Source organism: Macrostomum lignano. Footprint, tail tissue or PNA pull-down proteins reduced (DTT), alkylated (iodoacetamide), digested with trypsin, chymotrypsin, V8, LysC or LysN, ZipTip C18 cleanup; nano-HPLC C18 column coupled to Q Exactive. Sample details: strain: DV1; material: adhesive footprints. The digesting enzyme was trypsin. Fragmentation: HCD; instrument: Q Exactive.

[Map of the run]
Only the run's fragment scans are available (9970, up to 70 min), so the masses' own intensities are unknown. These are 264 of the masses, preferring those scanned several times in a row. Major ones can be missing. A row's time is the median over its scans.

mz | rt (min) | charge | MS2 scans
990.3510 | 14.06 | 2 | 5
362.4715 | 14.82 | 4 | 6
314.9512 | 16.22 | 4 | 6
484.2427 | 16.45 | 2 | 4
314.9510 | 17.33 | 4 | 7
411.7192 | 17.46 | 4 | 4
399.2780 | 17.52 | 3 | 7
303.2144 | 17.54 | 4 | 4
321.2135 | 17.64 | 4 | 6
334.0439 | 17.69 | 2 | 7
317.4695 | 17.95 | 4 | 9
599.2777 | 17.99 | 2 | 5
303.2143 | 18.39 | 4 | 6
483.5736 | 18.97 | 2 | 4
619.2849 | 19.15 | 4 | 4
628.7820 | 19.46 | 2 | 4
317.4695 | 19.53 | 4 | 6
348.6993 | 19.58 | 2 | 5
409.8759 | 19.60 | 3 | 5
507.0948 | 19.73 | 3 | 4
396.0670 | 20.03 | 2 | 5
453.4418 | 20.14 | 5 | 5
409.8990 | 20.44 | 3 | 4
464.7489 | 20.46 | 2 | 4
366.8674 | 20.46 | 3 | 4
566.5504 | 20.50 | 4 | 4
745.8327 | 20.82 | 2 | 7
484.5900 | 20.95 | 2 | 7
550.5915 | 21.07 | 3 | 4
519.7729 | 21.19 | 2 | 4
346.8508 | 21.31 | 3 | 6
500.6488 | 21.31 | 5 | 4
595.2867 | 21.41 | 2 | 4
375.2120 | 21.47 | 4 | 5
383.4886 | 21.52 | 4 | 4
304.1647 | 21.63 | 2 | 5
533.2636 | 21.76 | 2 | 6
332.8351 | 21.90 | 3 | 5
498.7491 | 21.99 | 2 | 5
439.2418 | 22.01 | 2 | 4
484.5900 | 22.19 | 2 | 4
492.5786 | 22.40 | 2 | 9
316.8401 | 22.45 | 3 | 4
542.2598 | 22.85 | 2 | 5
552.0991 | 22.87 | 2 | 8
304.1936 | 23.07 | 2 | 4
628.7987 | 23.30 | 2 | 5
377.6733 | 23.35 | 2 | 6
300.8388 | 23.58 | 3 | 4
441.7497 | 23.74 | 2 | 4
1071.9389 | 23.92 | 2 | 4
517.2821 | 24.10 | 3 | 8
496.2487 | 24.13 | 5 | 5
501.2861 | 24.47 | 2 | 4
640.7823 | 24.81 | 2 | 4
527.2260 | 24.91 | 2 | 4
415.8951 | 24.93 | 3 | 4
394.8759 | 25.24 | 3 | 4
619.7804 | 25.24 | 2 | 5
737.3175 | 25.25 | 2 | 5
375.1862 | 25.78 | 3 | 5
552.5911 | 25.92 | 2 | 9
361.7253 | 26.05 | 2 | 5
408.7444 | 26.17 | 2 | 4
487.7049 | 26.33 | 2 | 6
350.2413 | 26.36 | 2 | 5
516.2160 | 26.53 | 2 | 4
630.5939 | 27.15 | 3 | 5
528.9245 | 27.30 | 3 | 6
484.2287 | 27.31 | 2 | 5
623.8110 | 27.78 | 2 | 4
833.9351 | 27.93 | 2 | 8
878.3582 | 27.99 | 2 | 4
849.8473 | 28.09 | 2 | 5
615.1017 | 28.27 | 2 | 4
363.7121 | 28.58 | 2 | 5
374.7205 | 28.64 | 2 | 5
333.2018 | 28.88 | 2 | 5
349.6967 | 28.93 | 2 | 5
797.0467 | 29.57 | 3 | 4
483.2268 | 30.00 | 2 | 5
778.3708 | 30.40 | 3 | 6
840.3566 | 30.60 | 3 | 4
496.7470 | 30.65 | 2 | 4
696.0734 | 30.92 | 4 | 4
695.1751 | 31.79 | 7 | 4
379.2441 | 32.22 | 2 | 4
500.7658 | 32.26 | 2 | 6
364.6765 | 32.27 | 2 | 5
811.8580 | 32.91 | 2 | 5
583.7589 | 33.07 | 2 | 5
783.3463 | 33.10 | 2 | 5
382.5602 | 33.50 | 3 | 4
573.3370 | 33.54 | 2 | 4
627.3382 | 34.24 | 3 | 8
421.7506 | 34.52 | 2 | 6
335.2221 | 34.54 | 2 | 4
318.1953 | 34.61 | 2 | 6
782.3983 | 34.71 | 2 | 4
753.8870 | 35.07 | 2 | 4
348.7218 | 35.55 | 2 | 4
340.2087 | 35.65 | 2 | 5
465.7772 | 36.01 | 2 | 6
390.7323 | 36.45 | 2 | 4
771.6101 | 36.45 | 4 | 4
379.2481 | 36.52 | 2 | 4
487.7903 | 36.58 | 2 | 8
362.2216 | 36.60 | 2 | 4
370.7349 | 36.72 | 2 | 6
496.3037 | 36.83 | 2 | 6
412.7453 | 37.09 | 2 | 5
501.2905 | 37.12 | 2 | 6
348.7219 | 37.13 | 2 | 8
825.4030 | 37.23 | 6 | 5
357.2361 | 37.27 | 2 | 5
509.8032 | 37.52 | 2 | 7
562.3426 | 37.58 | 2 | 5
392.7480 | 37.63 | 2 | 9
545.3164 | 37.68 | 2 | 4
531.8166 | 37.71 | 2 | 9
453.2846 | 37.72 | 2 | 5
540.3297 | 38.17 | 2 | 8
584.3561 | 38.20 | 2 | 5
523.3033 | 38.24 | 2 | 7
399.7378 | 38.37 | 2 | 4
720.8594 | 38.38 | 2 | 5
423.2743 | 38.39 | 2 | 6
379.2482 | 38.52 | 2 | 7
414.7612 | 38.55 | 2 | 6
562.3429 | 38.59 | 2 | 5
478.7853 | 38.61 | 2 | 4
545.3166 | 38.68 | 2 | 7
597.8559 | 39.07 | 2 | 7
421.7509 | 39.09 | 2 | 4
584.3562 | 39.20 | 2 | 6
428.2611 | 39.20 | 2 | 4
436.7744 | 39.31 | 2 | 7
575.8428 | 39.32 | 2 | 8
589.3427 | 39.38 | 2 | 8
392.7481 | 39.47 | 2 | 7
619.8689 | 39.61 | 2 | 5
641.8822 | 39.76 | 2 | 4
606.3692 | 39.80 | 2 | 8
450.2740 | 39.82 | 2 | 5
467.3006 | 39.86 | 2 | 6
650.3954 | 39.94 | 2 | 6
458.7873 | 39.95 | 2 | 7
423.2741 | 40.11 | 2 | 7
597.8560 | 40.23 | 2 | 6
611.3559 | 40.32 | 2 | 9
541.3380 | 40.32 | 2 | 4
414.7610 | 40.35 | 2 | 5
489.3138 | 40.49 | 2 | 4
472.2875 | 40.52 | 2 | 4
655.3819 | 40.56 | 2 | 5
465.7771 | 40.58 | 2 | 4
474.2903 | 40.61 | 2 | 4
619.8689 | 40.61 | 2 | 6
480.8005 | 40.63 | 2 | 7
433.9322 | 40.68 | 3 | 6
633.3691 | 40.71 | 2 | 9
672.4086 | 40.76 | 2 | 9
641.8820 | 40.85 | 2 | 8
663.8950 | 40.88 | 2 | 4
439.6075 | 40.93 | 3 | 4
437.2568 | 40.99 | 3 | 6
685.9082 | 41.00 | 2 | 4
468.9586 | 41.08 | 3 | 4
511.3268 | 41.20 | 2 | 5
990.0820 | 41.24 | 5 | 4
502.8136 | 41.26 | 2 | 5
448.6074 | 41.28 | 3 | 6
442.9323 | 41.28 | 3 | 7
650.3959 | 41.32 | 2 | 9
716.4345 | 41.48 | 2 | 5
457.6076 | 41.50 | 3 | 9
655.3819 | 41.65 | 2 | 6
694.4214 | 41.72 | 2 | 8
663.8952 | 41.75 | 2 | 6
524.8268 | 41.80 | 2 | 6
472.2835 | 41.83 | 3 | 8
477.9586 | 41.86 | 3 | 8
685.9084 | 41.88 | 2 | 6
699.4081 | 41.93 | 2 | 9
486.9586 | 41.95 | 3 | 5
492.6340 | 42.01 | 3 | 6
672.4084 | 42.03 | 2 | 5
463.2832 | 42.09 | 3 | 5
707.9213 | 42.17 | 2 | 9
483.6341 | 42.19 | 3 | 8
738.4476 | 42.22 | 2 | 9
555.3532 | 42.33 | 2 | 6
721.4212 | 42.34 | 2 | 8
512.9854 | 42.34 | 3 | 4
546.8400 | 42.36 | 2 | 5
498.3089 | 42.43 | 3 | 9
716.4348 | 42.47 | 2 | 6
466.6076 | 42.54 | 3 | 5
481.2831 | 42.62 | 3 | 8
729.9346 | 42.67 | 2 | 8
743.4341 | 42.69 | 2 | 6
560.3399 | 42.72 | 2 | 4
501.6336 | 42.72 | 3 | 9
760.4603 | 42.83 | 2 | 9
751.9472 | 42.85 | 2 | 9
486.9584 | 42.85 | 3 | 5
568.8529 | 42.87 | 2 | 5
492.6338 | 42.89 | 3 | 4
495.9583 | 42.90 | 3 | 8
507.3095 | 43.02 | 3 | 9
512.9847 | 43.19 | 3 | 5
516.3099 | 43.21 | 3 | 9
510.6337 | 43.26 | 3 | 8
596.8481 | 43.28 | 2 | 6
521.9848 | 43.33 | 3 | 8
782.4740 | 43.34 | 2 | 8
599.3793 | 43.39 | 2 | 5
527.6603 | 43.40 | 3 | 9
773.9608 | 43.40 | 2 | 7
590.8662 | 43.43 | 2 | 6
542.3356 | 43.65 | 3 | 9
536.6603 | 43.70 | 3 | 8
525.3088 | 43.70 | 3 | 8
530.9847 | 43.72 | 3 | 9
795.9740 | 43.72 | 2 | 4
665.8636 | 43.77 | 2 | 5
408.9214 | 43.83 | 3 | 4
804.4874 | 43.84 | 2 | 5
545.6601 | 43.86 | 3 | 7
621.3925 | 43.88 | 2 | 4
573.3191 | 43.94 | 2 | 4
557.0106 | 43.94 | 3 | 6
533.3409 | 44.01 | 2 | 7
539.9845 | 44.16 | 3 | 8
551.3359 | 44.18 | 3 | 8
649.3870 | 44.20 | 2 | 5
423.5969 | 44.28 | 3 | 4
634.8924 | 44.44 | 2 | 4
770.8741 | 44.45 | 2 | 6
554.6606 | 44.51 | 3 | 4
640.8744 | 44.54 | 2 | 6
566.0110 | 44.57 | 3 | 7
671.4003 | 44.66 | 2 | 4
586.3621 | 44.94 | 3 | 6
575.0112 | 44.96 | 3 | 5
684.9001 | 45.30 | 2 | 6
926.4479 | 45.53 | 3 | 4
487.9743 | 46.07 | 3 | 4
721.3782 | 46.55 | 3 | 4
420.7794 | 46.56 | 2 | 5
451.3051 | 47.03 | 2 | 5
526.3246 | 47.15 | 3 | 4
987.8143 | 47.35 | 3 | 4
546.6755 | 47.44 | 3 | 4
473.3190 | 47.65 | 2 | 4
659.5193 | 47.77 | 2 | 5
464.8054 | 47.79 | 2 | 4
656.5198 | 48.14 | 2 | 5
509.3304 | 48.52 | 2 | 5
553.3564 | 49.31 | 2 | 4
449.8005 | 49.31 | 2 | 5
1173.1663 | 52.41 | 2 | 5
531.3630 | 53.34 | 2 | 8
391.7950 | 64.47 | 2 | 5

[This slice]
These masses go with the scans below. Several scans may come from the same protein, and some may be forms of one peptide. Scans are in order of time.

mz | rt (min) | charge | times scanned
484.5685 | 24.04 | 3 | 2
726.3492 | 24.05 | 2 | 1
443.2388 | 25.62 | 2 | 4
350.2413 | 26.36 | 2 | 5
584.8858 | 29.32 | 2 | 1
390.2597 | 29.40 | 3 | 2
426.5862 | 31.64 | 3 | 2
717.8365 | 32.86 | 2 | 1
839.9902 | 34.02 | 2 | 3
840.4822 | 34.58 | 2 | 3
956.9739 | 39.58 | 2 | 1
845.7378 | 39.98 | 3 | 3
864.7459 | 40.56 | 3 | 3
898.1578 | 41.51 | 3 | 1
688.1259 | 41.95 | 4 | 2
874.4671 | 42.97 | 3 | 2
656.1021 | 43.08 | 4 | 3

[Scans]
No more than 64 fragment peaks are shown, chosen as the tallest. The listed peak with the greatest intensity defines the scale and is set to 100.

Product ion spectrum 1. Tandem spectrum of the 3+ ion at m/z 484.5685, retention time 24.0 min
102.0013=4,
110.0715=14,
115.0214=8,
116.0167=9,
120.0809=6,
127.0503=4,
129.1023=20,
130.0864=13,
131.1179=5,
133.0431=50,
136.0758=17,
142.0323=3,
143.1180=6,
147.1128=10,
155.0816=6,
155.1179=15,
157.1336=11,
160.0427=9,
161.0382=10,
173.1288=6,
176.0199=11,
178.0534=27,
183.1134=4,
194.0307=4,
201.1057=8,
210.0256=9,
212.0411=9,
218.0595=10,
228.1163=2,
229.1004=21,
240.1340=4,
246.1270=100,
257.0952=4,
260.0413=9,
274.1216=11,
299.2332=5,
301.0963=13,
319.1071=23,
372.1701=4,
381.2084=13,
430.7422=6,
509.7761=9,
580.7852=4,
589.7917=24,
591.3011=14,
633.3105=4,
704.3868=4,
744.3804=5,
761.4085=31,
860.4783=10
Assignments:
246.1270 → a2
133.0431 → a1
761.4085 → y6
589.7917 → y10++
319.1071 → int(C[Carbamidomethyl]GT)
129.1023 → y1-H2O
591.3011 → y4
381.2084 → y6++
130.0864 → y1-NH3
301.0963 → int(C[Carbamidomethyl]GT-H2O)
274.1216 → b2
147.1128 → y1
218.0595 → int(C[Carbamidomethyl]G)
860.4783 → y7
509.7761 → y9++
430.7422 → y7++
744.3804 → y6-NH3
704.3868 → y5
580.7852 → y10-H2O++
Leading candidate: C[Carbamidomethyl]LC[Carbamidomethyl]GTVGLC[Carbamidomethyl]RQK
Chance of being right: 99%
Close rivals: nothing close
From: EGF-like domain-containing protein (A0A1I8J2E3)

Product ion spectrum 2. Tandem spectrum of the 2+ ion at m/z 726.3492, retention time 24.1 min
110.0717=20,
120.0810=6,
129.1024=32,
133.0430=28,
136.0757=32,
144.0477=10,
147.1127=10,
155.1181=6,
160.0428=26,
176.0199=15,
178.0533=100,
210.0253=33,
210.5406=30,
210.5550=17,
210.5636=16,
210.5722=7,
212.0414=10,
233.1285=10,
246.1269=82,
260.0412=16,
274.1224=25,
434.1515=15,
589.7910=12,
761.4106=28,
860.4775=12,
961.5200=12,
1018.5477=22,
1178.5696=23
The same neutral mass as scan 1, in a different charge state and at about the same time. The peaks in common include scan 1's b2, y1, y6, y7 and y10++.
Assignments:
246.1269 → a2
129.1024 → y1-H2O
133.0430 → a1
761.4106 → y6
274.1224 → b2
1178.5696 → y10
1018.5477 → y9
434.1515 → b3
589.7910 → y10++
961.5200 → y8
860.4775 → y7
147.1127 → y1
Leading candidate: C[Carbamidomethyl]LC[Carbamidomethyl]GTVGLC[Carbamidomethyl]RQK
Chance of being right: 99%
Close rivals: nothing close
From: EGF-like domain-containing protein (A0A1I8J2E3)

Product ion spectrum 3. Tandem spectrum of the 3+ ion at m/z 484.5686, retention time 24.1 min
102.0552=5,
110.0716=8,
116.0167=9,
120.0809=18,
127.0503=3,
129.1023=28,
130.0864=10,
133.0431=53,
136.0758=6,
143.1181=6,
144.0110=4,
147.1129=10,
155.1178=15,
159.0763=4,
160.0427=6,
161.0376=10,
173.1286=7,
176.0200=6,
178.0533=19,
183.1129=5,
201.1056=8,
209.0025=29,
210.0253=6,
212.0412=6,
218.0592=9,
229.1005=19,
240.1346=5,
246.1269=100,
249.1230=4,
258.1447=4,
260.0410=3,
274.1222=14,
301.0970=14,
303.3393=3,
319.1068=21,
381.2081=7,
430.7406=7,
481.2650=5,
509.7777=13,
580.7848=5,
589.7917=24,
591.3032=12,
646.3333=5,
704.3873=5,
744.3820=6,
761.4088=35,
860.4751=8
Same neutral mass as scan 2, at another charge and at about the same time. Recurring here: scan 2's b2, y1, y6, y7 and y10++.
Assignments:
246.1269 → a2
133.0431 → a1
761.4088 → y6
129.1023 → y1-H2O
589.7917 → y10++
319.1068 → int(C[Carbamidomethyl]GT)
274.1222 → b2
301.0970 → int(C[Carbamidomethyl]GT-H2O)
509.7777 → y9++
591.3032 → y4
130.0864 → y1-NH3
147.1129 → y1
218.0592 → int(C[Carbamidomethyl]G)
860.4751 → y7
381.2081 → y6++
430.7406 → y7++
744.3820 → y6-NH3
481.2650 → y8++
580.7848 → y10-H2O++
646.3333 → y11++
704.3873 → y5
258.1447 → y2-NH3
159.0763 → int(GT)
Leading candidate: C[Carbamidomethyl]LC[Carbamidomethyl]GTVGLC[Carbamidomethyl]RQK
Chance of being right: 99%
Close rivals: nothing close
From: EGF-like domain-containing protein (A0A1I8J2E3)

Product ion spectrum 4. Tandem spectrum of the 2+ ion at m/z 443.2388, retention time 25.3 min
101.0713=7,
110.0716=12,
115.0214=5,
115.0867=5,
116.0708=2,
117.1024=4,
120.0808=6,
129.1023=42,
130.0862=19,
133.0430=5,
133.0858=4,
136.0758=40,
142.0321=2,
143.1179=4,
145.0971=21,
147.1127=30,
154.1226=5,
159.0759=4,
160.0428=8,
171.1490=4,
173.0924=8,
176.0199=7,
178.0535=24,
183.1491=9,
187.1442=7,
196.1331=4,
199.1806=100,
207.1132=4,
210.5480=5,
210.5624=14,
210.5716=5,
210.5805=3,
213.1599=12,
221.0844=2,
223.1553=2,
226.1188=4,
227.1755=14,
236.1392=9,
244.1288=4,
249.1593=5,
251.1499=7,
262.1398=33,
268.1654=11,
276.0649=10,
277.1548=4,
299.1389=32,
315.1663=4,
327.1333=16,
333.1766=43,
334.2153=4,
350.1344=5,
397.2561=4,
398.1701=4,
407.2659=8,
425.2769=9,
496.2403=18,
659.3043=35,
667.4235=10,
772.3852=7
Assignments:
199.1806 → a2
333.1766 → y3
129.1023 → y1-H2O
136.0758 → immonium Y
659.3043 → y5
262.1398 → y2
299.1389 → int(YY-CO)
147.1127 → y1
130.0862 → y1-NH3
496.2403 → y4
327.1333 → int(YY)
227.1755 → b2
772.3852 → y6
249.1593 → int(IY-CO)
350.1344 → int(YAD)
244.1288 → y2-H2O
315.1663 → y3-H2O
398.1701 → int(YYA)
277.1548 → int(IY)
Leading candidate: LIYYADK
Chance of being right: 99%
Close rivals: nothing close
From: VWFA domain-containing protein (A0A1I8G8D6)

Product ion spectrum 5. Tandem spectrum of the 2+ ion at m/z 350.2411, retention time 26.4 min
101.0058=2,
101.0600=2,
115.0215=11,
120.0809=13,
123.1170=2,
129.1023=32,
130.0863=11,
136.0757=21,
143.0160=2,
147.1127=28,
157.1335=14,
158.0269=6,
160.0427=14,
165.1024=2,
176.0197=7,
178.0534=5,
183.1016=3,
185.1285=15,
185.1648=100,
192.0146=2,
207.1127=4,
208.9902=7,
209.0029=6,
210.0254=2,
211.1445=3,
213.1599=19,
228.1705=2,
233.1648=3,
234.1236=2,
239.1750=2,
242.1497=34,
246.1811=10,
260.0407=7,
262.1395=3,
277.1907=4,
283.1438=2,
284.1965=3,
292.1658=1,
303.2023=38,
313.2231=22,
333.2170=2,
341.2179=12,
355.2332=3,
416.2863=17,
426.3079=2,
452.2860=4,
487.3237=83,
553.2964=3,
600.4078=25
Assignments:
185.1648 → a2
487.3237 → y5
303.2023 → y3
242.1497 → int(AIG)
129.1023 → y1-H2O
147.1127 → y1
600.4078 → y6
213.1599 → b2
416.2863 → y4
185.1285 → int(IA)
157.1335 → int(IA-CO)
341.2179 → int(AIGV)
130.0863 → y1-NH3
246.1811 → y2
355.2332 → int(IAIG)
284.1965 → b3
228.1705 → y2-H2O
Leading candidate: VIAIGVK
Chance of being right: 99%
Close rivals: nothing close
From: VWFA domain-containing protein (A0A1I8G8D6)

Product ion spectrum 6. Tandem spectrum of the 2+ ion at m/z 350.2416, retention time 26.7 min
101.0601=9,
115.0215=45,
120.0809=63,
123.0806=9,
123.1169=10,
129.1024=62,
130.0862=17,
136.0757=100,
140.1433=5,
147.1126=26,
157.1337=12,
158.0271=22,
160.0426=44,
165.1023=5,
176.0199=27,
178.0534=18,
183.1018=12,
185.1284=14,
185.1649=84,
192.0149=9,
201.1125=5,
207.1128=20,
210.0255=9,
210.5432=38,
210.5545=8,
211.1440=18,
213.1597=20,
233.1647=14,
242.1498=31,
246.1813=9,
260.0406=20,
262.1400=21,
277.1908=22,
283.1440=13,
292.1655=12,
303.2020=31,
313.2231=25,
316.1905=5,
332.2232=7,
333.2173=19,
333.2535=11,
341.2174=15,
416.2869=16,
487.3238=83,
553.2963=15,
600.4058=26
Same precursor as scan 5 and at about the same time. Shared peaks include that scan's b2, y1, y2, y3, y4, y5 and y6.
Assignments:
185.1649 → a2
487.3238 → y5
129.1024 → y1-H2O
303.2020 → y3
242.1498 → int(AIG)
147.1126 → y1
600.4058 → y6
213.1597 → b2
130.0862 → y1-NH3
416.2869 → y4
341.2174 → int(AIGV)
246.1813 → y2
Leading candidate: VIAIGVK
Chance of being right: 99%
Close rivals: nothing close
From: VWFA domain-containing protein (A0A1I8G8D6)

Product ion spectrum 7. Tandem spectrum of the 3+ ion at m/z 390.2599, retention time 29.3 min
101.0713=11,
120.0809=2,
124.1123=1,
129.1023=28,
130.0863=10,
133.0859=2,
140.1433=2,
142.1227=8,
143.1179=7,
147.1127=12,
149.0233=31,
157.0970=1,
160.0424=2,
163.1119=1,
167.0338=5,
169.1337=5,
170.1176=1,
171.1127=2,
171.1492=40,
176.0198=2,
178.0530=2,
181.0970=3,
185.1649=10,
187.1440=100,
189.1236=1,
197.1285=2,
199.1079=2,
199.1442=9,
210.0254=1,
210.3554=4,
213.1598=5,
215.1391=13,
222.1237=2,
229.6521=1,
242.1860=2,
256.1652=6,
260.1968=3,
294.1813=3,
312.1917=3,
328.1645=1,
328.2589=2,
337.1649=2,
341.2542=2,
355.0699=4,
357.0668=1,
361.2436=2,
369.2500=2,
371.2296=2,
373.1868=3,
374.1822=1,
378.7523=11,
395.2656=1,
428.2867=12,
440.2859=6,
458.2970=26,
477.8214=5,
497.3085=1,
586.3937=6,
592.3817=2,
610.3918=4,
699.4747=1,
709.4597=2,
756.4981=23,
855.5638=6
Assignments:
187.1440 → a2
171.1492 → int(VV-CO)
129.1023 → y1-H2O
458.2970 → y4
756.4981 → y7
215.1391 → b2
428.2867 → y8++
147.1127 → y1
378.7523 → y7++
130.0863 → y1-NH3
185.1649 → int(IV-CO)
199.1442 → int(VV)
143.1179 → int(GL-CO)
855.5638 → y8
440.2859 → y4-H2O
256.1652 → int(VVG)
586.3937 → y5
213.1598 → int(IV)
477.8214 → y9++
294.1813 → int(PTI-H2O)
181.0970 → int(PT-H2O)
260.1968 → y2
312.1917 → int(PTI)
242.1860 → y2-H2O
197.1285 → b2-H2O
361.2436 → y3
369.2500 → int(IVVG)
199.1079 → int(PT)
171.1127 → int(GL)
699.4747 → y6
157.0970 → int(VG)
395.2656 → b4-H2O
229.6521 → y4++
Leading candidate: TIVVGLKPTIK
Chance of being right: 99%
Close rivals: nothing close
From: VWFA domain-containing protein (A0A1I8G8D6)

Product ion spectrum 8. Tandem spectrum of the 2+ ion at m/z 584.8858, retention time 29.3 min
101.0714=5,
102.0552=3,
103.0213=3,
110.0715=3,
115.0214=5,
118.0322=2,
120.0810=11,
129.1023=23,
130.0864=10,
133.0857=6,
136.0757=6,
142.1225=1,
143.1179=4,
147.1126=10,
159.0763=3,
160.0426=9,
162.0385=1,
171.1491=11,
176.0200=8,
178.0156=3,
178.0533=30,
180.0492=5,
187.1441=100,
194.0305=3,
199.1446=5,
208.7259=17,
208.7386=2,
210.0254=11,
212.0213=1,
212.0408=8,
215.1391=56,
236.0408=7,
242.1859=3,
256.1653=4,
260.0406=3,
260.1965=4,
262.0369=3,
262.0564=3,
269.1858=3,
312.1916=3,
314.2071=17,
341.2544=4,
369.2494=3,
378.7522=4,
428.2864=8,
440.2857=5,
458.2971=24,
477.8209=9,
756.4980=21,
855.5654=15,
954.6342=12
The same neutral mass as scan 7, at another charge and at about the same time. Shared peaks include that scan's y1, y2, y4, y7, y7++, y8, y8++ and y9++.
Assignments:
187.1441 → a2
215.1391 → b2
458.2971 → y4
129.1023 → y1-H2O
756.4980 → y7
314.2071 → b3
855.5654 → y8
954.6342 → y9
171.1491 → int(VV-CO)
147.1126 → y1
130.0864 → y1-NH3
477.8209 → y9++
428.2864 → y8++
440.2857 → y4-H2O
199.1446 → int(VV)
256.1653 → int(VVG)
378.7522 → y7++
260.1965 → y2
242.1859 → y2-H2O
369.2494 → int(IVVG)
312.1916 → int(PTI)
Leading candidate: TIVVGLKPTIK
Chance of being right: 99%
Close rivals: nothing close
From: VWFA domain-containing protein (A0A1I8G8D6)

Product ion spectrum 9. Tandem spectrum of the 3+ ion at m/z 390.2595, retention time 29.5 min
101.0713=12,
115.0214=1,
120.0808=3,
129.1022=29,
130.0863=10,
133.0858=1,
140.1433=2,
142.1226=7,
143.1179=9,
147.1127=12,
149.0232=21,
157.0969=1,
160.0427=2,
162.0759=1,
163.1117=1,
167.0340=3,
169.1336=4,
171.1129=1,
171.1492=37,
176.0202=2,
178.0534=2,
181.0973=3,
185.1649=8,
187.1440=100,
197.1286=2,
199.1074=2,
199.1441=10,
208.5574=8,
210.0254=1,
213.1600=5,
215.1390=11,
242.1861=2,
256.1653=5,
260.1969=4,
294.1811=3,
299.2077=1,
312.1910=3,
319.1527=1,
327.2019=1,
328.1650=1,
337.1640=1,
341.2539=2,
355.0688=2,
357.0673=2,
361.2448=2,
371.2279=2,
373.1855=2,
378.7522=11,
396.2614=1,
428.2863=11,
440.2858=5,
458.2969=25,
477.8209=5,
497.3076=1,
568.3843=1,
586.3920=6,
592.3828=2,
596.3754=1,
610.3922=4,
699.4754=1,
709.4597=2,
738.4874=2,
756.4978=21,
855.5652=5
The same neutral mass as scan 8, in a different charge state and at about the same time. Shared peaks include scan 8's y1, y2, y4, y7, y7++, y8, y8++ and y9++.
Assignments:
187.1440 → a2
171.1492 → int(VV-CO)
129.1022 → y1-H2O
458.2969 → y4
756.4978 → y7
147.1127 → y1
428.2863 → y8++
215.1390 → b2
378.7522 → y7++
130.0863 → y1-NH3
199.1441 → int(VV)
143.1179 → int(GL-CO)
185.1649 → int(IV-CO)
586.3920 → y5
440.2858 → y4-H2O
855.5652 → y8
256.1653 → int(VVG)
213.1600 → int(IV)
477.8209 → y9++
260.1969 → y2
312.1910 → int(PTI)
294.1811 → int(PTI-H2O)
181.0973 → int(PT-H2O)
242.1861 → y2-H2O
197.1286 → b2-H2O
199.1074 → int(PT)
738.4874 → y7-H2O
361.2448 → y3
171.1129 → int(GL)
699.4754 → y6
157.0969 → int(VG)
327.2019 → int(KPT)
396.2614 → int(GLKP)
568.3843 → y5-H2O
299.2077 → int(GLK)
Leading candidate: TIVVGLKPTIK
Chance of being right: 99%
Close rivals: nothing close
From: VWFA domain-containing protein (A0A1I8G8D6)

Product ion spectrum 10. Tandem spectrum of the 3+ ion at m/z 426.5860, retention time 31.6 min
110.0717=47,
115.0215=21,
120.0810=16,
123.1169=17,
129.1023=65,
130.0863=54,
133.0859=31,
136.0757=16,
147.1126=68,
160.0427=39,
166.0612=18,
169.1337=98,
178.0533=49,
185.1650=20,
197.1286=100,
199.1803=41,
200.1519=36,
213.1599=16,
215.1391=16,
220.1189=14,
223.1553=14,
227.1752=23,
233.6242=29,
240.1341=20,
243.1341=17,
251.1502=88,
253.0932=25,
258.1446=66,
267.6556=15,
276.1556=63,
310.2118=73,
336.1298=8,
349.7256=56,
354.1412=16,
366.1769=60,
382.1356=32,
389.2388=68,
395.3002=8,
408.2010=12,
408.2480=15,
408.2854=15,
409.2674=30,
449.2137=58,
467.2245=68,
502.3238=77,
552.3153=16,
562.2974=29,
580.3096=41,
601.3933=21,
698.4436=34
Assignments:
197.1286 → int(PV)
169.1337 → int(PV-CO)
251.1502 → b2
502.3238 → y4
310.2118 → int(IPV)
467.2245 → b4
389.2388 → y3
147.1126 → y1
258.1446 → y2-H2O
129.1023 → y1-H2O
276.1556 → y2
366.1769 → b3
449.2137 → b4-H2O
349.7256 → y6++
130.0863 → y1-NH3
110.0717 → immonium H
199.1803 → int(II-CO)
580.3096 → b5
698.4436 → y6
562.2974 → b5-H2O
253.0932 → int(HD)
227.1752 → int(II)
601.3933 → y5
185.1650 → int(VI-CO)
243.1341 → int(IE)
552.3153 → a5
215.1391 → int(TI)
354.1412 → int(HDT)
213.1599 → int(VI)
223.1553 → a2
336.1298 → int(HDT-H2O)
Leading candidate: LHDTIPVIIEK
Chance of being right: 99%
Close rivals: nothing close
From: VWFA domain-containing protein (A0A1I8G8D6)

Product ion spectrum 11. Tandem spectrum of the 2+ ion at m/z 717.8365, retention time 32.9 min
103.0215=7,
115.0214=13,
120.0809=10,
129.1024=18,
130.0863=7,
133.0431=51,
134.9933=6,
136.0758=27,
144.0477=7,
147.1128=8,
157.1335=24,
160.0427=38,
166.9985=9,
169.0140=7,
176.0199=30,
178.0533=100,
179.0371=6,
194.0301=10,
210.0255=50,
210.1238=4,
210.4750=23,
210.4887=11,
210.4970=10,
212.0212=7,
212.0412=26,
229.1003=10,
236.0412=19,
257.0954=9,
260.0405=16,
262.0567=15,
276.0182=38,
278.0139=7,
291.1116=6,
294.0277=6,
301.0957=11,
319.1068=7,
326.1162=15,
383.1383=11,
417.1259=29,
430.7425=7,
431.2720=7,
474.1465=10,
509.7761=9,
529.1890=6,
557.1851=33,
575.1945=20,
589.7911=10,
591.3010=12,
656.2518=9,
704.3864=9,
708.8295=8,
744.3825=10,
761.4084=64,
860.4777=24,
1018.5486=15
Compared with scan 1, this peptide measures about 17.03 Da lighter. Recurring here: that scan's y1, y4, y5, y6, y7, y7++, y9++ and y10++. Moved by the same mass: scan 1's b2 to 257.0954.
Assignments:
761.4084 → y6
133.0431 → immonium C(cam)
557.1851 → b5-H2O
417.1259 → b3
860.4777 → y7
575.1945 → b5
129.1024 → y1-H2O
1018.5486 → y9
591.3010 → y4
301.0957 → int(C[Carbamidomethyl]GT-H2O)
229.1003 → a2
744.3825 → y6-NH3
474.1465 → b4
589.7911 → y10++
656.2518 → b6-H2O
257.0954 → b2
509.7761 → y9++
704.3864 → y5
708.8295 → precursor-H2O++
147.1128 → y1
431.2720 → y3
319.1068 → int(C[Carbamidomethyl]GT)
430.7425 → y7++
130.0863 → y1-NH3
Leading candidate: C[Pyro-carbamidomethyl]LC[Carbamidomethyl]GTVGLC[Carbamidomethyl]RQK
Chance of being right: 75%
Close rivals: nothing close
From: EGF-like domain-containing protein (A0A1I8J2E3), if the peptide is right

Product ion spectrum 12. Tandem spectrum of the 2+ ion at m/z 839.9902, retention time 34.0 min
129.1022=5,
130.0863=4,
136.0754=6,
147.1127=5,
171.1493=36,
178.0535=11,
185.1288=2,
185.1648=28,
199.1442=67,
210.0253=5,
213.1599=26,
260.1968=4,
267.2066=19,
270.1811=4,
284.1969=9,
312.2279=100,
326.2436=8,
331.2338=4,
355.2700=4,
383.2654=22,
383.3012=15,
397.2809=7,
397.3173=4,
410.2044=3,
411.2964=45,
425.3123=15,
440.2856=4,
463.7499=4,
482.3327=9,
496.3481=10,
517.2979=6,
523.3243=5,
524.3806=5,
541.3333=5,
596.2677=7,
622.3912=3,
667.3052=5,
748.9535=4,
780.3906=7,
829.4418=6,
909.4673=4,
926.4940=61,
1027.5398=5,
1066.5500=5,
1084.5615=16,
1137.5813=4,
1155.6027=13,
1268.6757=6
Assignments:
312.2279 → b3
199.1442 → b2
926.4940 → y9
411.2964 → b4
171.1493 → a2
185.1648 → int(VI-CO)
213.1599 → int(VI)
1084.5615 → y11
383.3012 → a4
425.3123 → int(VIVI)
1155.6027 → y12
284.1969 → int(VIA)
326.2436 → int(IVI)
596.2677 → int(PPTNGE)
397.2809 → int(IVIA)
1268.6757 → y13
829.4418 → y8
517.2979 → y5
129.1022 → y1-H2O
1027.5398 → y10
524.3806 → b5
1066.5500 → y11-H2O
147.1127 → y1
909.4673 → y9-NH3
1137.5813 → y12-H2O
463.7499 → y9++
130.0863 → y1-NH3
260.1968 → y2
331.2338 → y3
410.2044 → int(PPTN)
185.1288 → int(IA)
Leading candidate: VVIVIAGTPPTNGEAIK
Chance of being right: 99%
Close rivals: nothing close
From: VWFA domain-containing protein (A0A1I8G8D6)

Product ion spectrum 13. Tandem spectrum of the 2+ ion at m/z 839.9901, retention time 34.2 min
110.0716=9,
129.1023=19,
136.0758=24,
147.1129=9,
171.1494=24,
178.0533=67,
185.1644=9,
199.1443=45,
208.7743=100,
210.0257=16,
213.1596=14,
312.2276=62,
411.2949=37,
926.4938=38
The same precursor as scan 12 and at about the same time. Shared peaks include that scan's b2, b3, b4, y1 and y9.
Assignments:
312.2276 → b3
199.1443 → b2
926.4938 → y9
411.2949 → b4
171.1494 → a2
129.1023 → y1-H2O
213.1596 → int(VI)
185.1644 → int(VI-CO)
147.1129 → y1
Leading candidate: VVIVIAGTPPTNGEAIK
Chance of being right: 90%
Close rivals: nothing close
From: VWFA domain-containing protein (A0A1I8G8D6)

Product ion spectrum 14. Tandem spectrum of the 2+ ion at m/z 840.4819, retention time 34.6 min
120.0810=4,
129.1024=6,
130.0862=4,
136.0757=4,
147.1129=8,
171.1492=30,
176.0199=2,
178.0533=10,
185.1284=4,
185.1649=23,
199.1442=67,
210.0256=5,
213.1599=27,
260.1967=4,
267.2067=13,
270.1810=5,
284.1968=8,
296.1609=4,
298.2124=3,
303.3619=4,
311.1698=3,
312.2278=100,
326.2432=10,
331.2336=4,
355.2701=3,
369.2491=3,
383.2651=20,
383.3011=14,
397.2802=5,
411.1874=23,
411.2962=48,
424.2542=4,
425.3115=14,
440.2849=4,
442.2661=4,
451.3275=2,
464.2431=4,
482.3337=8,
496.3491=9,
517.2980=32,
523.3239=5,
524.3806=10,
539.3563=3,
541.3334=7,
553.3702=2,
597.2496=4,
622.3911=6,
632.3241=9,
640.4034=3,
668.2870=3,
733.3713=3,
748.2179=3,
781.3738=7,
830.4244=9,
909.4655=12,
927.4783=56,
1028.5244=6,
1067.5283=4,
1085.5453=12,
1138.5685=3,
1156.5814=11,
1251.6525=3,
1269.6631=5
Against scan 12, the neutral mass is about 0.98 Da heavier. The peaks in common include scan 12's b2, b3, b4, b5, y1, y2, y3 and y5. Moved by the same mass, divided by the ion's charge: scan 12's y8 to 830.4244, y9 to 927.4783, y9++ to 464.2431, y10 to 1028.5244, y11 to 1085.5453.
Assignments:
312.2278 → b3
199.1442 → b2
927.4783 → y9
411.2962 → b4
517.2980 → y5
171.1492 → a2
213.1599 → int(VI)
411.1874 → int(PPTN[Deamidated])
185.1649 → int(VI-CO)
383.3011 → a4
425.3115 → int(VIVI)
1085.5453 → y11
909.4655 → y9-H2O
1156.5814 → y12
326.2432 → int(IVI)
524.3806 → b5
830.4244 → y8
632.3241 → y6
284.1968 → int(VIA)
147.1129 → y1
129.1024 → y1-H2O
1028.5244 → y10
1269.6631 → y13
397.2802 → int(IVIA)
597.2496 → int(PPTN[Deamidated]GE)
1067.5283 → y11-H2O
185.1284 → int(IA)
130.0862 → y1-NH3
260.1967 → y2
464.2431 → y9++
442.2661 → y4-H2O
331.2336 → y3
296.1609 → int(TPP)
1251.6525 → y13-H2O
1138.5685 → y12-H2O
733.3713 → y7
Leading candidate: VVIVIAGTPPTN[Deamidated]GEAIK
Chance of being right: 99%
Close rivals: nothing close
From: VWFA domain-containing protein (A0A1I8G8D6)

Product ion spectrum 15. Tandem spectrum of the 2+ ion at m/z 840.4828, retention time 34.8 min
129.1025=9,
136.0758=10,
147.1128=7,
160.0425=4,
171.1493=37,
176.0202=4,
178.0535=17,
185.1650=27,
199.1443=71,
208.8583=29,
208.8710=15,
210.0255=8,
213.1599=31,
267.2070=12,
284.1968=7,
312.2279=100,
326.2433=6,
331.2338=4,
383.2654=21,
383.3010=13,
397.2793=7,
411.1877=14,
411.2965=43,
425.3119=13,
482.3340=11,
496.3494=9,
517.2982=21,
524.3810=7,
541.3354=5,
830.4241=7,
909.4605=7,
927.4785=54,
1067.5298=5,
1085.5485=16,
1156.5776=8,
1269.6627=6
The same precursor as scan 14 and at about the same time. Recurring here: that scan's y1, y3, y5, y8, y9, y11, y12 and y13.
Assignments:
312.2279 → b3
199.1443 → b2
927.4785 → y9
411.2965 → b4
171.1493 → a2
213.1599 → int(VI)
185.1650 → int(VI-CO)
517.2982 → y5
1085.5485 → y11
411.1877 → int(PPTN[Deamidated])
425.3119 → int(VIVI)
383.3010 → a4
129.1025 → y1-H2O
1156.5776 → y12
524.3810 → b5
830.4241 → y8
397.2793 → int(IVIA)
284.1968 → int(VIA)
909.4605 → y9-H2O
147.1128 → y1
1269.6627 → y13
326.2433 → int(IVI)
1067.5298 → y11-H2O
331.2338 → y3
Leading candidate: VVIVIAGTPPTN[Deamidated]GEAIK
Chance of being right: 95%
Close rivals: nothing close
From: VWFA domain-containing protein (A0A1I8G8D6)

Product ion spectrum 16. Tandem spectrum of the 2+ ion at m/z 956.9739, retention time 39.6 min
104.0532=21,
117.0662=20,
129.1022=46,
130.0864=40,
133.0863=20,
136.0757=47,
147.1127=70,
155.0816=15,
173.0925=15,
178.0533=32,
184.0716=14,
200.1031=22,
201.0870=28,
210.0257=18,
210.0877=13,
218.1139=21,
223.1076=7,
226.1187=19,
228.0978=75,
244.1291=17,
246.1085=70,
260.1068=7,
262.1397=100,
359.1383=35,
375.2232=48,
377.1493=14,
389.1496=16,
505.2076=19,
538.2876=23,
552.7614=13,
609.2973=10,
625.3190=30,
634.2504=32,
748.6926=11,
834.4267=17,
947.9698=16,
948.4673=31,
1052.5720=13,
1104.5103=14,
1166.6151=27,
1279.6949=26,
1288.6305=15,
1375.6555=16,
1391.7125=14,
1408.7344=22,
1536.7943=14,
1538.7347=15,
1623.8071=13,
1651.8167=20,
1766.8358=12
Assignments:
262.1397 → y2
228.0978 → b2-H2O
147.1127 → y1
246.1085 → b2
375.2232 → y3
136.0757 → immonium Y
129.1022 → y1-H2O
130.0864 → y1-NH3
359.1383 → b3-H2O
634.2504 → b5
948.4673 → precursor-NH3++
625.3190 → y5
1166.6151 → y10
1279.6949 → y11
538.2876 → y4
1408.7344 → y12
104.0532 → immonium M
218.1139 → a2
117.0662 → a1
1651.8167 → b14
505.2076 → b4
834.4267 → y14++
244.1291 → y2-H2O
1375.6555 → b12
947.9698 → precursor-H2O++
389.1496 → int(MQE)
1538.7347 → b13
1288.6305 → b11
1391.7125 → y12-NH3
1104.5103 → b9
377.1493 → b3
1536.7943 → y13
1052.5720 → y9
1623.8071 → a14
552.7614 → b9++
1766.8358 → b15
609.2973 → b10++
260.1068 → int(MQ)
Leading candidate: [Carbamidomethyl]-STMQELNSRLASYLDK
Chance of being right: 70%
Close rivals: nothing close
From: Keratin, type I cytoskeletal 9 (KRT9, P35527, Homo sapiens) (or a close relative), a common contaminant, if the peptide is right

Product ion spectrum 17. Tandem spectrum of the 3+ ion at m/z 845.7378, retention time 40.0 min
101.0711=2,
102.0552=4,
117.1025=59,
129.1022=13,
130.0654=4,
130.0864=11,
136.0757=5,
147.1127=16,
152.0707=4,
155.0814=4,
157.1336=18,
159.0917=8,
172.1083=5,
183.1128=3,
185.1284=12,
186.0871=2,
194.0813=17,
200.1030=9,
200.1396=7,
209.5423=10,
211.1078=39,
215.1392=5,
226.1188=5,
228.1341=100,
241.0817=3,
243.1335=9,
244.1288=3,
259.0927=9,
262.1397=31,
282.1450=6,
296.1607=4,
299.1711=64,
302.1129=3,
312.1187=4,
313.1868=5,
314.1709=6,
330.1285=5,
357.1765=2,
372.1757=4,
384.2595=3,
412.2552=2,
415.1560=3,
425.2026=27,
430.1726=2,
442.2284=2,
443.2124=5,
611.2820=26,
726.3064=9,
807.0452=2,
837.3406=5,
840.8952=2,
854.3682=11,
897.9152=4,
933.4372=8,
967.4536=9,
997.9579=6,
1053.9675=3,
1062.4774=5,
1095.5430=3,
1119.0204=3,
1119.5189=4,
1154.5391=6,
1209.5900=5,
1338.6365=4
Assignments:
228.1341 → b2
299.1711 → b3
211.1078 → b2-NH3
262.1397 → y2
425.2026 → y3
611.2820 → y4
157.1336 → int(AL-CO)
147.1127 → y1
129.1022 → y1-H2O
185.1284 → int(AL)
854.3682 → y6
130.0864 → y1-NH3
967.4536 → y7
200.1030 → int(QA)
243.1335 → int(LE)
259.0927 → int(EE)
726.3064 → y5
159.0917 → immonium W
933.4372 → y15++
200.1396 → a2
1154.5391 → y19++
314.1709 → int(ALE)
997.9579 → y16++
282.1450 → b3-NH3
1062.4774 → y17++
215.1392 → int(LE-CO)
136.0757 → immonium Y
172.1083 → int(QA-CO)
313.1868 → int(QAL)
443.2124 → int(ALEE)
330.1285 → int(EEA)
1209.5900 → y9
837.3406 → y6-NH3
1119.5189 → y18++ iso1
897.9152 → y14++
312.1187 → int(EEA-H2O)
296.1607 → int(ALE-H2O)
372.1757 → int(LEE)
102.0552 → immonium E
1338.6365 → y10
415.1560 → int(ANND)
1053.9675 → y17-NH3++
302.1129 → int(DW)
384.2595 → a4
244.1288 → y2-H2O
241.0817 → int(EE-H2O)
1095.5430 → y8
1119.0204 → y18++
430.1726 → int(QDW)
442.2284 → int(QALE)
840.8952 → y13++
357.1765 → int(LEN)
101.0711 → immonium Q
412.2552 → b4
186.0871 → int(AN)
Leading candidate: VQALEEANNDLENKIQDWYDK
Chance of being right: 99%
Close rivals: nothing close
From: Keratin, type I cytoskeletal 9 (KRT9, P35527, Homo sapiens) (or a close relative), a common contaminant

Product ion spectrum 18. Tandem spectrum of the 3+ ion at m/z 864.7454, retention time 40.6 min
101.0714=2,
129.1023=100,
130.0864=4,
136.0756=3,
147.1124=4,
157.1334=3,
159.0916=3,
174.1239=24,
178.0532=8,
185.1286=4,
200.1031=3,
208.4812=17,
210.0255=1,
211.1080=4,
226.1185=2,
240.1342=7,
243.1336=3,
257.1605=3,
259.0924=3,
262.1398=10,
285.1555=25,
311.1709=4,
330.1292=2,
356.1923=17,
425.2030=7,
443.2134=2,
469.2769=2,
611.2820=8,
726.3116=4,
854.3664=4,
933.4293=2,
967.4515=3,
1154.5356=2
Relative to scan 17, the neutral mass is about 57.02 Da heavier. Recurring here: that scan's y2, y3, y4, y5, y6, y7, y15++ and y19++. Shifted by that mass: that scan's b2 to 285.1555, b3 to 356.1923, b4 to 469.2769.
Assignments:
129.1023 → a1
285.1555 → b2
356.1923 → b3
262.1398 → y2
611.2820 → y4
425.2030 → y3
147.1124 → y1
130.0864 → y1-NH3
854.3664 → y6
726.3116 → y5
185.1286 → int(AL)
967.4515 → y7
157.1334 → int(AL-CO)
243.1336 → int(LE)
136.0756 → immonium Y
257.1605 → a2
159.0916 → immonium W
259.0924 → int(EE)
200.1031 → int(QA)
933.4293 → y15++
469.2769 → b4
443.2134 → int(ALEE)
330.1292 → int(EEA)
1154.5356 → y19++
101.0714 → immonium Q
Leading candidate: [Carbamidomethyl]-VQALEEANNDLENKIQDWYDK
Chance of being right: 70%
Close rivals: nothing close
From: Keratin, type I cytoskeletal 9 (KRT9, P35527, Homo sapiens) (or a close relative), a common contaminant, if the peptide is right

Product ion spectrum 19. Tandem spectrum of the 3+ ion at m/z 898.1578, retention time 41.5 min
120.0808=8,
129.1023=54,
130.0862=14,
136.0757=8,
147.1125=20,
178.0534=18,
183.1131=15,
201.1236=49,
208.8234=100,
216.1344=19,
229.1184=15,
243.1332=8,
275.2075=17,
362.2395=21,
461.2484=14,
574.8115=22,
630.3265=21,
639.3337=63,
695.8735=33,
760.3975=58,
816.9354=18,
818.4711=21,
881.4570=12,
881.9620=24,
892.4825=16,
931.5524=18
Assignments:
639.3337 → b11++
760.3975 → b13++
129.1023 → y1-H2O
201.1236 → a2
695.8735 → b12++
881.9620 → b15++ iso1
574.8115 → b10++
630.3265 → b11-H2O++
818.4711 → y7
362.2395 → y3
147.1125 → y1
216.1344 → int(SK)
816.9354 → b14++
931.5524 → y8
275.2075 → y2
892.4825 → precursor-NH3+++
229.1184 → b2
130.0862 → y1-NH3
461.2484 → b8++
881.4570 → b15++
243.1332 → int(EL)
Leading candidate: EVTQLRHGVQELEIELQSQLSKK
Chance of being right: 99%
Close rivals: nothing close
From: Keratin, type I cytoskeletal 9 (KRT9, P35527, Homo sapiens) (or a close relative), a common contaminant

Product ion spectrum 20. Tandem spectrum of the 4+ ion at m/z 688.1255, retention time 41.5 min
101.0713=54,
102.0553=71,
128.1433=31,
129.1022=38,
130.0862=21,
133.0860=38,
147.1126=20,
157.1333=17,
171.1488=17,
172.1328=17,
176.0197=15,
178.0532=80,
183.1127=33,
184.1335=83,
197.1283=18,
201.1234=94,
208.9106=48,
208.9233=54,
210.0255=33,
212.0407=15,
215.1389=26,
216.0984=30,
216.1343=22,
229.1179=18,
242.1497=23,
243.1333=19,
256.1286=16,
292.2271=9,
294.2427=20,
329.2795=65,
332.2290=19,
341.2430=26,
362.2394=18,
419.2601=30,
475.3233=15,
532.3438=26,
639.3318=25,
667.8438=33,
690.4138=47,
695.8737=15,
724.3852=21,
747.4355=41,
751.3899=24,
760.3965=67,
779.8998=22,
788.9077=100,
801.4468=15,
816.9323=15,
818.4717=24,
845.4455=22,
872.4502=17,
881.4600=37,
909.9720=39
Relative to scan 19, this peptide measures about 57.02 Da heavier. Recurring here: that scan's b2, y1, y3 and y7. Shifted by that mass, divided by the ion's charge: that scan's b11++ to 667.8438, b12++ to 724.3852, b13++ to 788.9077, b14++ to 845.4455, b15++ to 909.9720.
Assignments:
788.9077 → b13++
201.1234 → a2
102.0553 → a1
101.0713 → immonium Q
690.4138 → y6
909.9720 → b15++
129.1022 → y1-H2O
667.8438 → b11++
818.4717 → y7
845.4455 → b14++
779.8998 → b13-H2O++
724.3852 → b12++
130.0862 → y1-NH3
147.1126 → y1
362.2394 → y3
229.1179 → b2
801.4468 → y7-NH3
475.3233 → y4
Leading candidate: EVTQLRH[Carbamidomethyl]GVQELEIELQSQLSKK
Chance of being right: 55%
Close rivals: [Carbamidomethyl]-EVTQLRHGVQELEIELQSQLSKK - 5%
Same sequence; the site is what is uncertain.
From: Keratin, type I cytoskeletal 9 (KRT9, P35527, Homo sapiens) (or a close relative), a common contaminant, if the peptide is right

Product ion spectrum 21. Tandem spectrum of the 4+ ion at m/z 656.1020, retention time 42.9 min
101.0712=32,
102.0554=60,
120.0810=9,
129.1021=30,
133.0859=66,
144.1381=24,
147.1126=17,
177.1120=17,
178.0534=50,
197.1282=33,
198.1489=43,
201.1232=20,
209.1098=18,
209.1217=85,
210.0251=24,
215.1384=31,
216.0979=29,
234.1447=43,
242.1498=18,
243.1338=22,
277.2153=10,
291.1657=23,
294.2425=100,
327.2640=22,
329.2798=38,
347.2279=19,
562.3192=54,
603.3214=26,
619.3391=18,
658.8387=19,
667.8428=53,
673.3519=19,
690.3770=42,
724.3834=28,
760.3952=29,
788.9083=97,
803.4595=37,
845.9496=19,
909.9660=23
Assignments:
788.9083 → b13++
102.0554 → a1
562.3192 → y5
667.8428 → b11++
234.1447 → y2
690.3770 → y6
803.4595 → y7
101.0712 → immonium Q
215.1384 → int(EL-CO)
129.1021 → y1-H2O
216.0979 → int(QS)
724.3834 → b12++
603.3214 → b10++
909.9660 → b15++
243.1338 → int(EL)
201.1232 → a2
658.8387 → b11-H2O++
673.3519 → y6-NH3
347.2279 → y3
242.1498 → int(QL)
147.1126 → y1
Leading candidate: EVTQLRH[Carbamidomethyl]GVQELEIELQSQLSK
Chance of being right: 20%
Close rivals: [Carbamidomethyl]-EVTQLRHGVQELEIELQSQLSK - 15%
Same sequence; the site is what is uncertain.
From: Keratin, type I cytoskeletal 9 (KRT9, P35527, Homo sapiens) (or a close relative), a common contaminant, if the peptide is right

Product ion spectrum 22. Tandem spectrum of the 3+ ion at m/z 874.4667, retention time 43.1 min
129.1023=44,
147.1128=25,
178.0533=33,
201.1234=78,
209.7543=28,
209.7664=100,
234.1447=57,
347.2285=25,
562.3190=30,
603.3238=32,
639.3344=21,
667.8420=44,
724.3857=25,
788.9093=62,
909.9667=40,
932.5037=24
Assignments:
201.1234 → a2
788.9093 → b13++
234.1447 → y2
129.1023 → y1-H2O
667.8420 → b11++
909.9667 → b15++
603.3238 → b10++
562.3190 → y5
347.2285 → y3
724.3857 → b12++
147.1128 → y1
932.5037 → y8
Leading candidate: EVTQLRH[Carbamidomethyl]GVQELEIELQSQLSK
Chance of being right: 25%
Close rivals: [Carbamidomethyl]-EVTQLRHGVQELEIELQSQLSK - 5%
Same sequence; the site is what is uncertain.
From: Keratin, type I cytoskeletal 9 (KRT9, P35527, Homo sapiens) (or a close relative), a common contaminant, if the peptide is right

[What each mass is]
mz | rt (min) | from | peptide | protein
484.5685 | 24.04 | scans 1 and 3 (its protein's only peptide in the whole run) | C[Carbamidomethyl]LC[Carbamidomethyl]GTVGLC[Carbamidomethyl]RQK | EGF-like domain-containing protein (A0A1I8J2E3) (rests on one peptide)
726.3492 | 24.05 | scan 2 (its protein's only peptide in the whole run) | C[Carbamidomethyl]LC[Carbamidomethyl]GTVGLC[Carbamidomethyl]RQK | EGF-like domain-containing protein (A0A1I8J2E3) (rests on one peptide)
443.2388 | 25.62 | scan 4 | LIYYADK | VWFA domain-containing protein (A0A1I8G8D6)
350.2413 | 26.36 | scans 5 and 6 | VIAIGVK | VWFA domain-containing protein (A0A1I8G8D6)
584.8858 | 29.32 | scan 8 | TIVVGLKPTIK | VWFA domain-containing protein (A0A1I8G8D6)
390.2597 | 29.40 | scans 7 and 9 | TIVVGLKPTIK | VWFA domain-containing protein (A0A1I8G8D6)
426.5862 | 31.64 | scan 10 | LHDTIPVIIEK | VWFA domain-containing protein (A0A1I8G8D6)
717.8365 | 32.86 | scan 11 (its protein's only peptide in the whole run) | C[Pyro-carbamidomethyl]LC[Carbamidomethyl]GTVGLC[Carbamidomethyl]RQK (uncertain) | EGF-like domain-containing protein (A0A1I8J2E3), if the peptide is right (rests on one peptide)
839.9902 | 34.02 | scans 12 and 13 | VVIVIAGTPPTNGEAIK | VWFA domain-containing protein (A0A1I8G8D6)
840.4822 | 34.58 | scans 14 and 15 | VVIVIAGTPPTN[Deamidated]GEAIK | VWFA domain-containing protein (A0A1I8G8D6)
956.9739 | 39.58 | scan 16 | [Carbamidomethyl]-STMQELNSRLASYLDK (uncertain) | KRT9 of Homo sapiens (or a close relative), a contaminant, if the peptide is right
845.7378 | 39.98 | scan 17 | VQALEEANNDLENKIQDWYDK | KRT9 of Homo sapiens (or a close relative), a contaminant
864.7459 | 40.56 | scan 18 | [Carbamidomethyl]-VQALEEANNDLENKIQDWYDK (uncertain) | KRT9 of Homo sapiens (or a close relative), a contaminant, if the peptide is right
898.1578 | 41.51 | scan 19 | EVTQLRHGVQELEIELQSQLSKK | KRT9 of Homo sapiens (or a close relative), a contaminant
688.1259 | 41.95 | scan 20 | EVTQLRH[Carbamidomethyl]GVQELEIELQSQLSKK (uncertain) | KRT9 of Homo sapiens (or a close relative), a contaminant, if the peptide is right
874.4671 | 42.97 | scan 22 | EVTQLRH[Carbamidomethyl]GVQELEIELQSQLSK (only a guess) | KRT9 of Homo sapiens (or a close relative), a contaminant, if the peptide is right
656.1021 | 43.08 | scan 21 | EVTQLRH[Carbamidomethyl]GVQELEIELQSQLSK (only a guess) | KRT9 of Homo sapiens (or a close relative), a contaminant, if the peptide is right

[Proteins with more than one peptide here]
- Scans 4, 5, 6, 7, 8, 9, 10, 12, 13, 14 and 15: 5 peptides of VWFA domain-containing protein (A0A1I8G8D6). These scans cover residues 3802-3818, 3824-3837, 3864-3874 and 4141-4151 of its 6131 residues.
- Scans 17 and 19: 2 peptides of Keratin, type I cytoskeletal 9 (KRT9, P35527, Homo sapiens), a common contaminant. These scans cover residues 171-191 and 369-391 of its 623 residues. Scans 16, 18, 20, 21 and 22 may belong here too.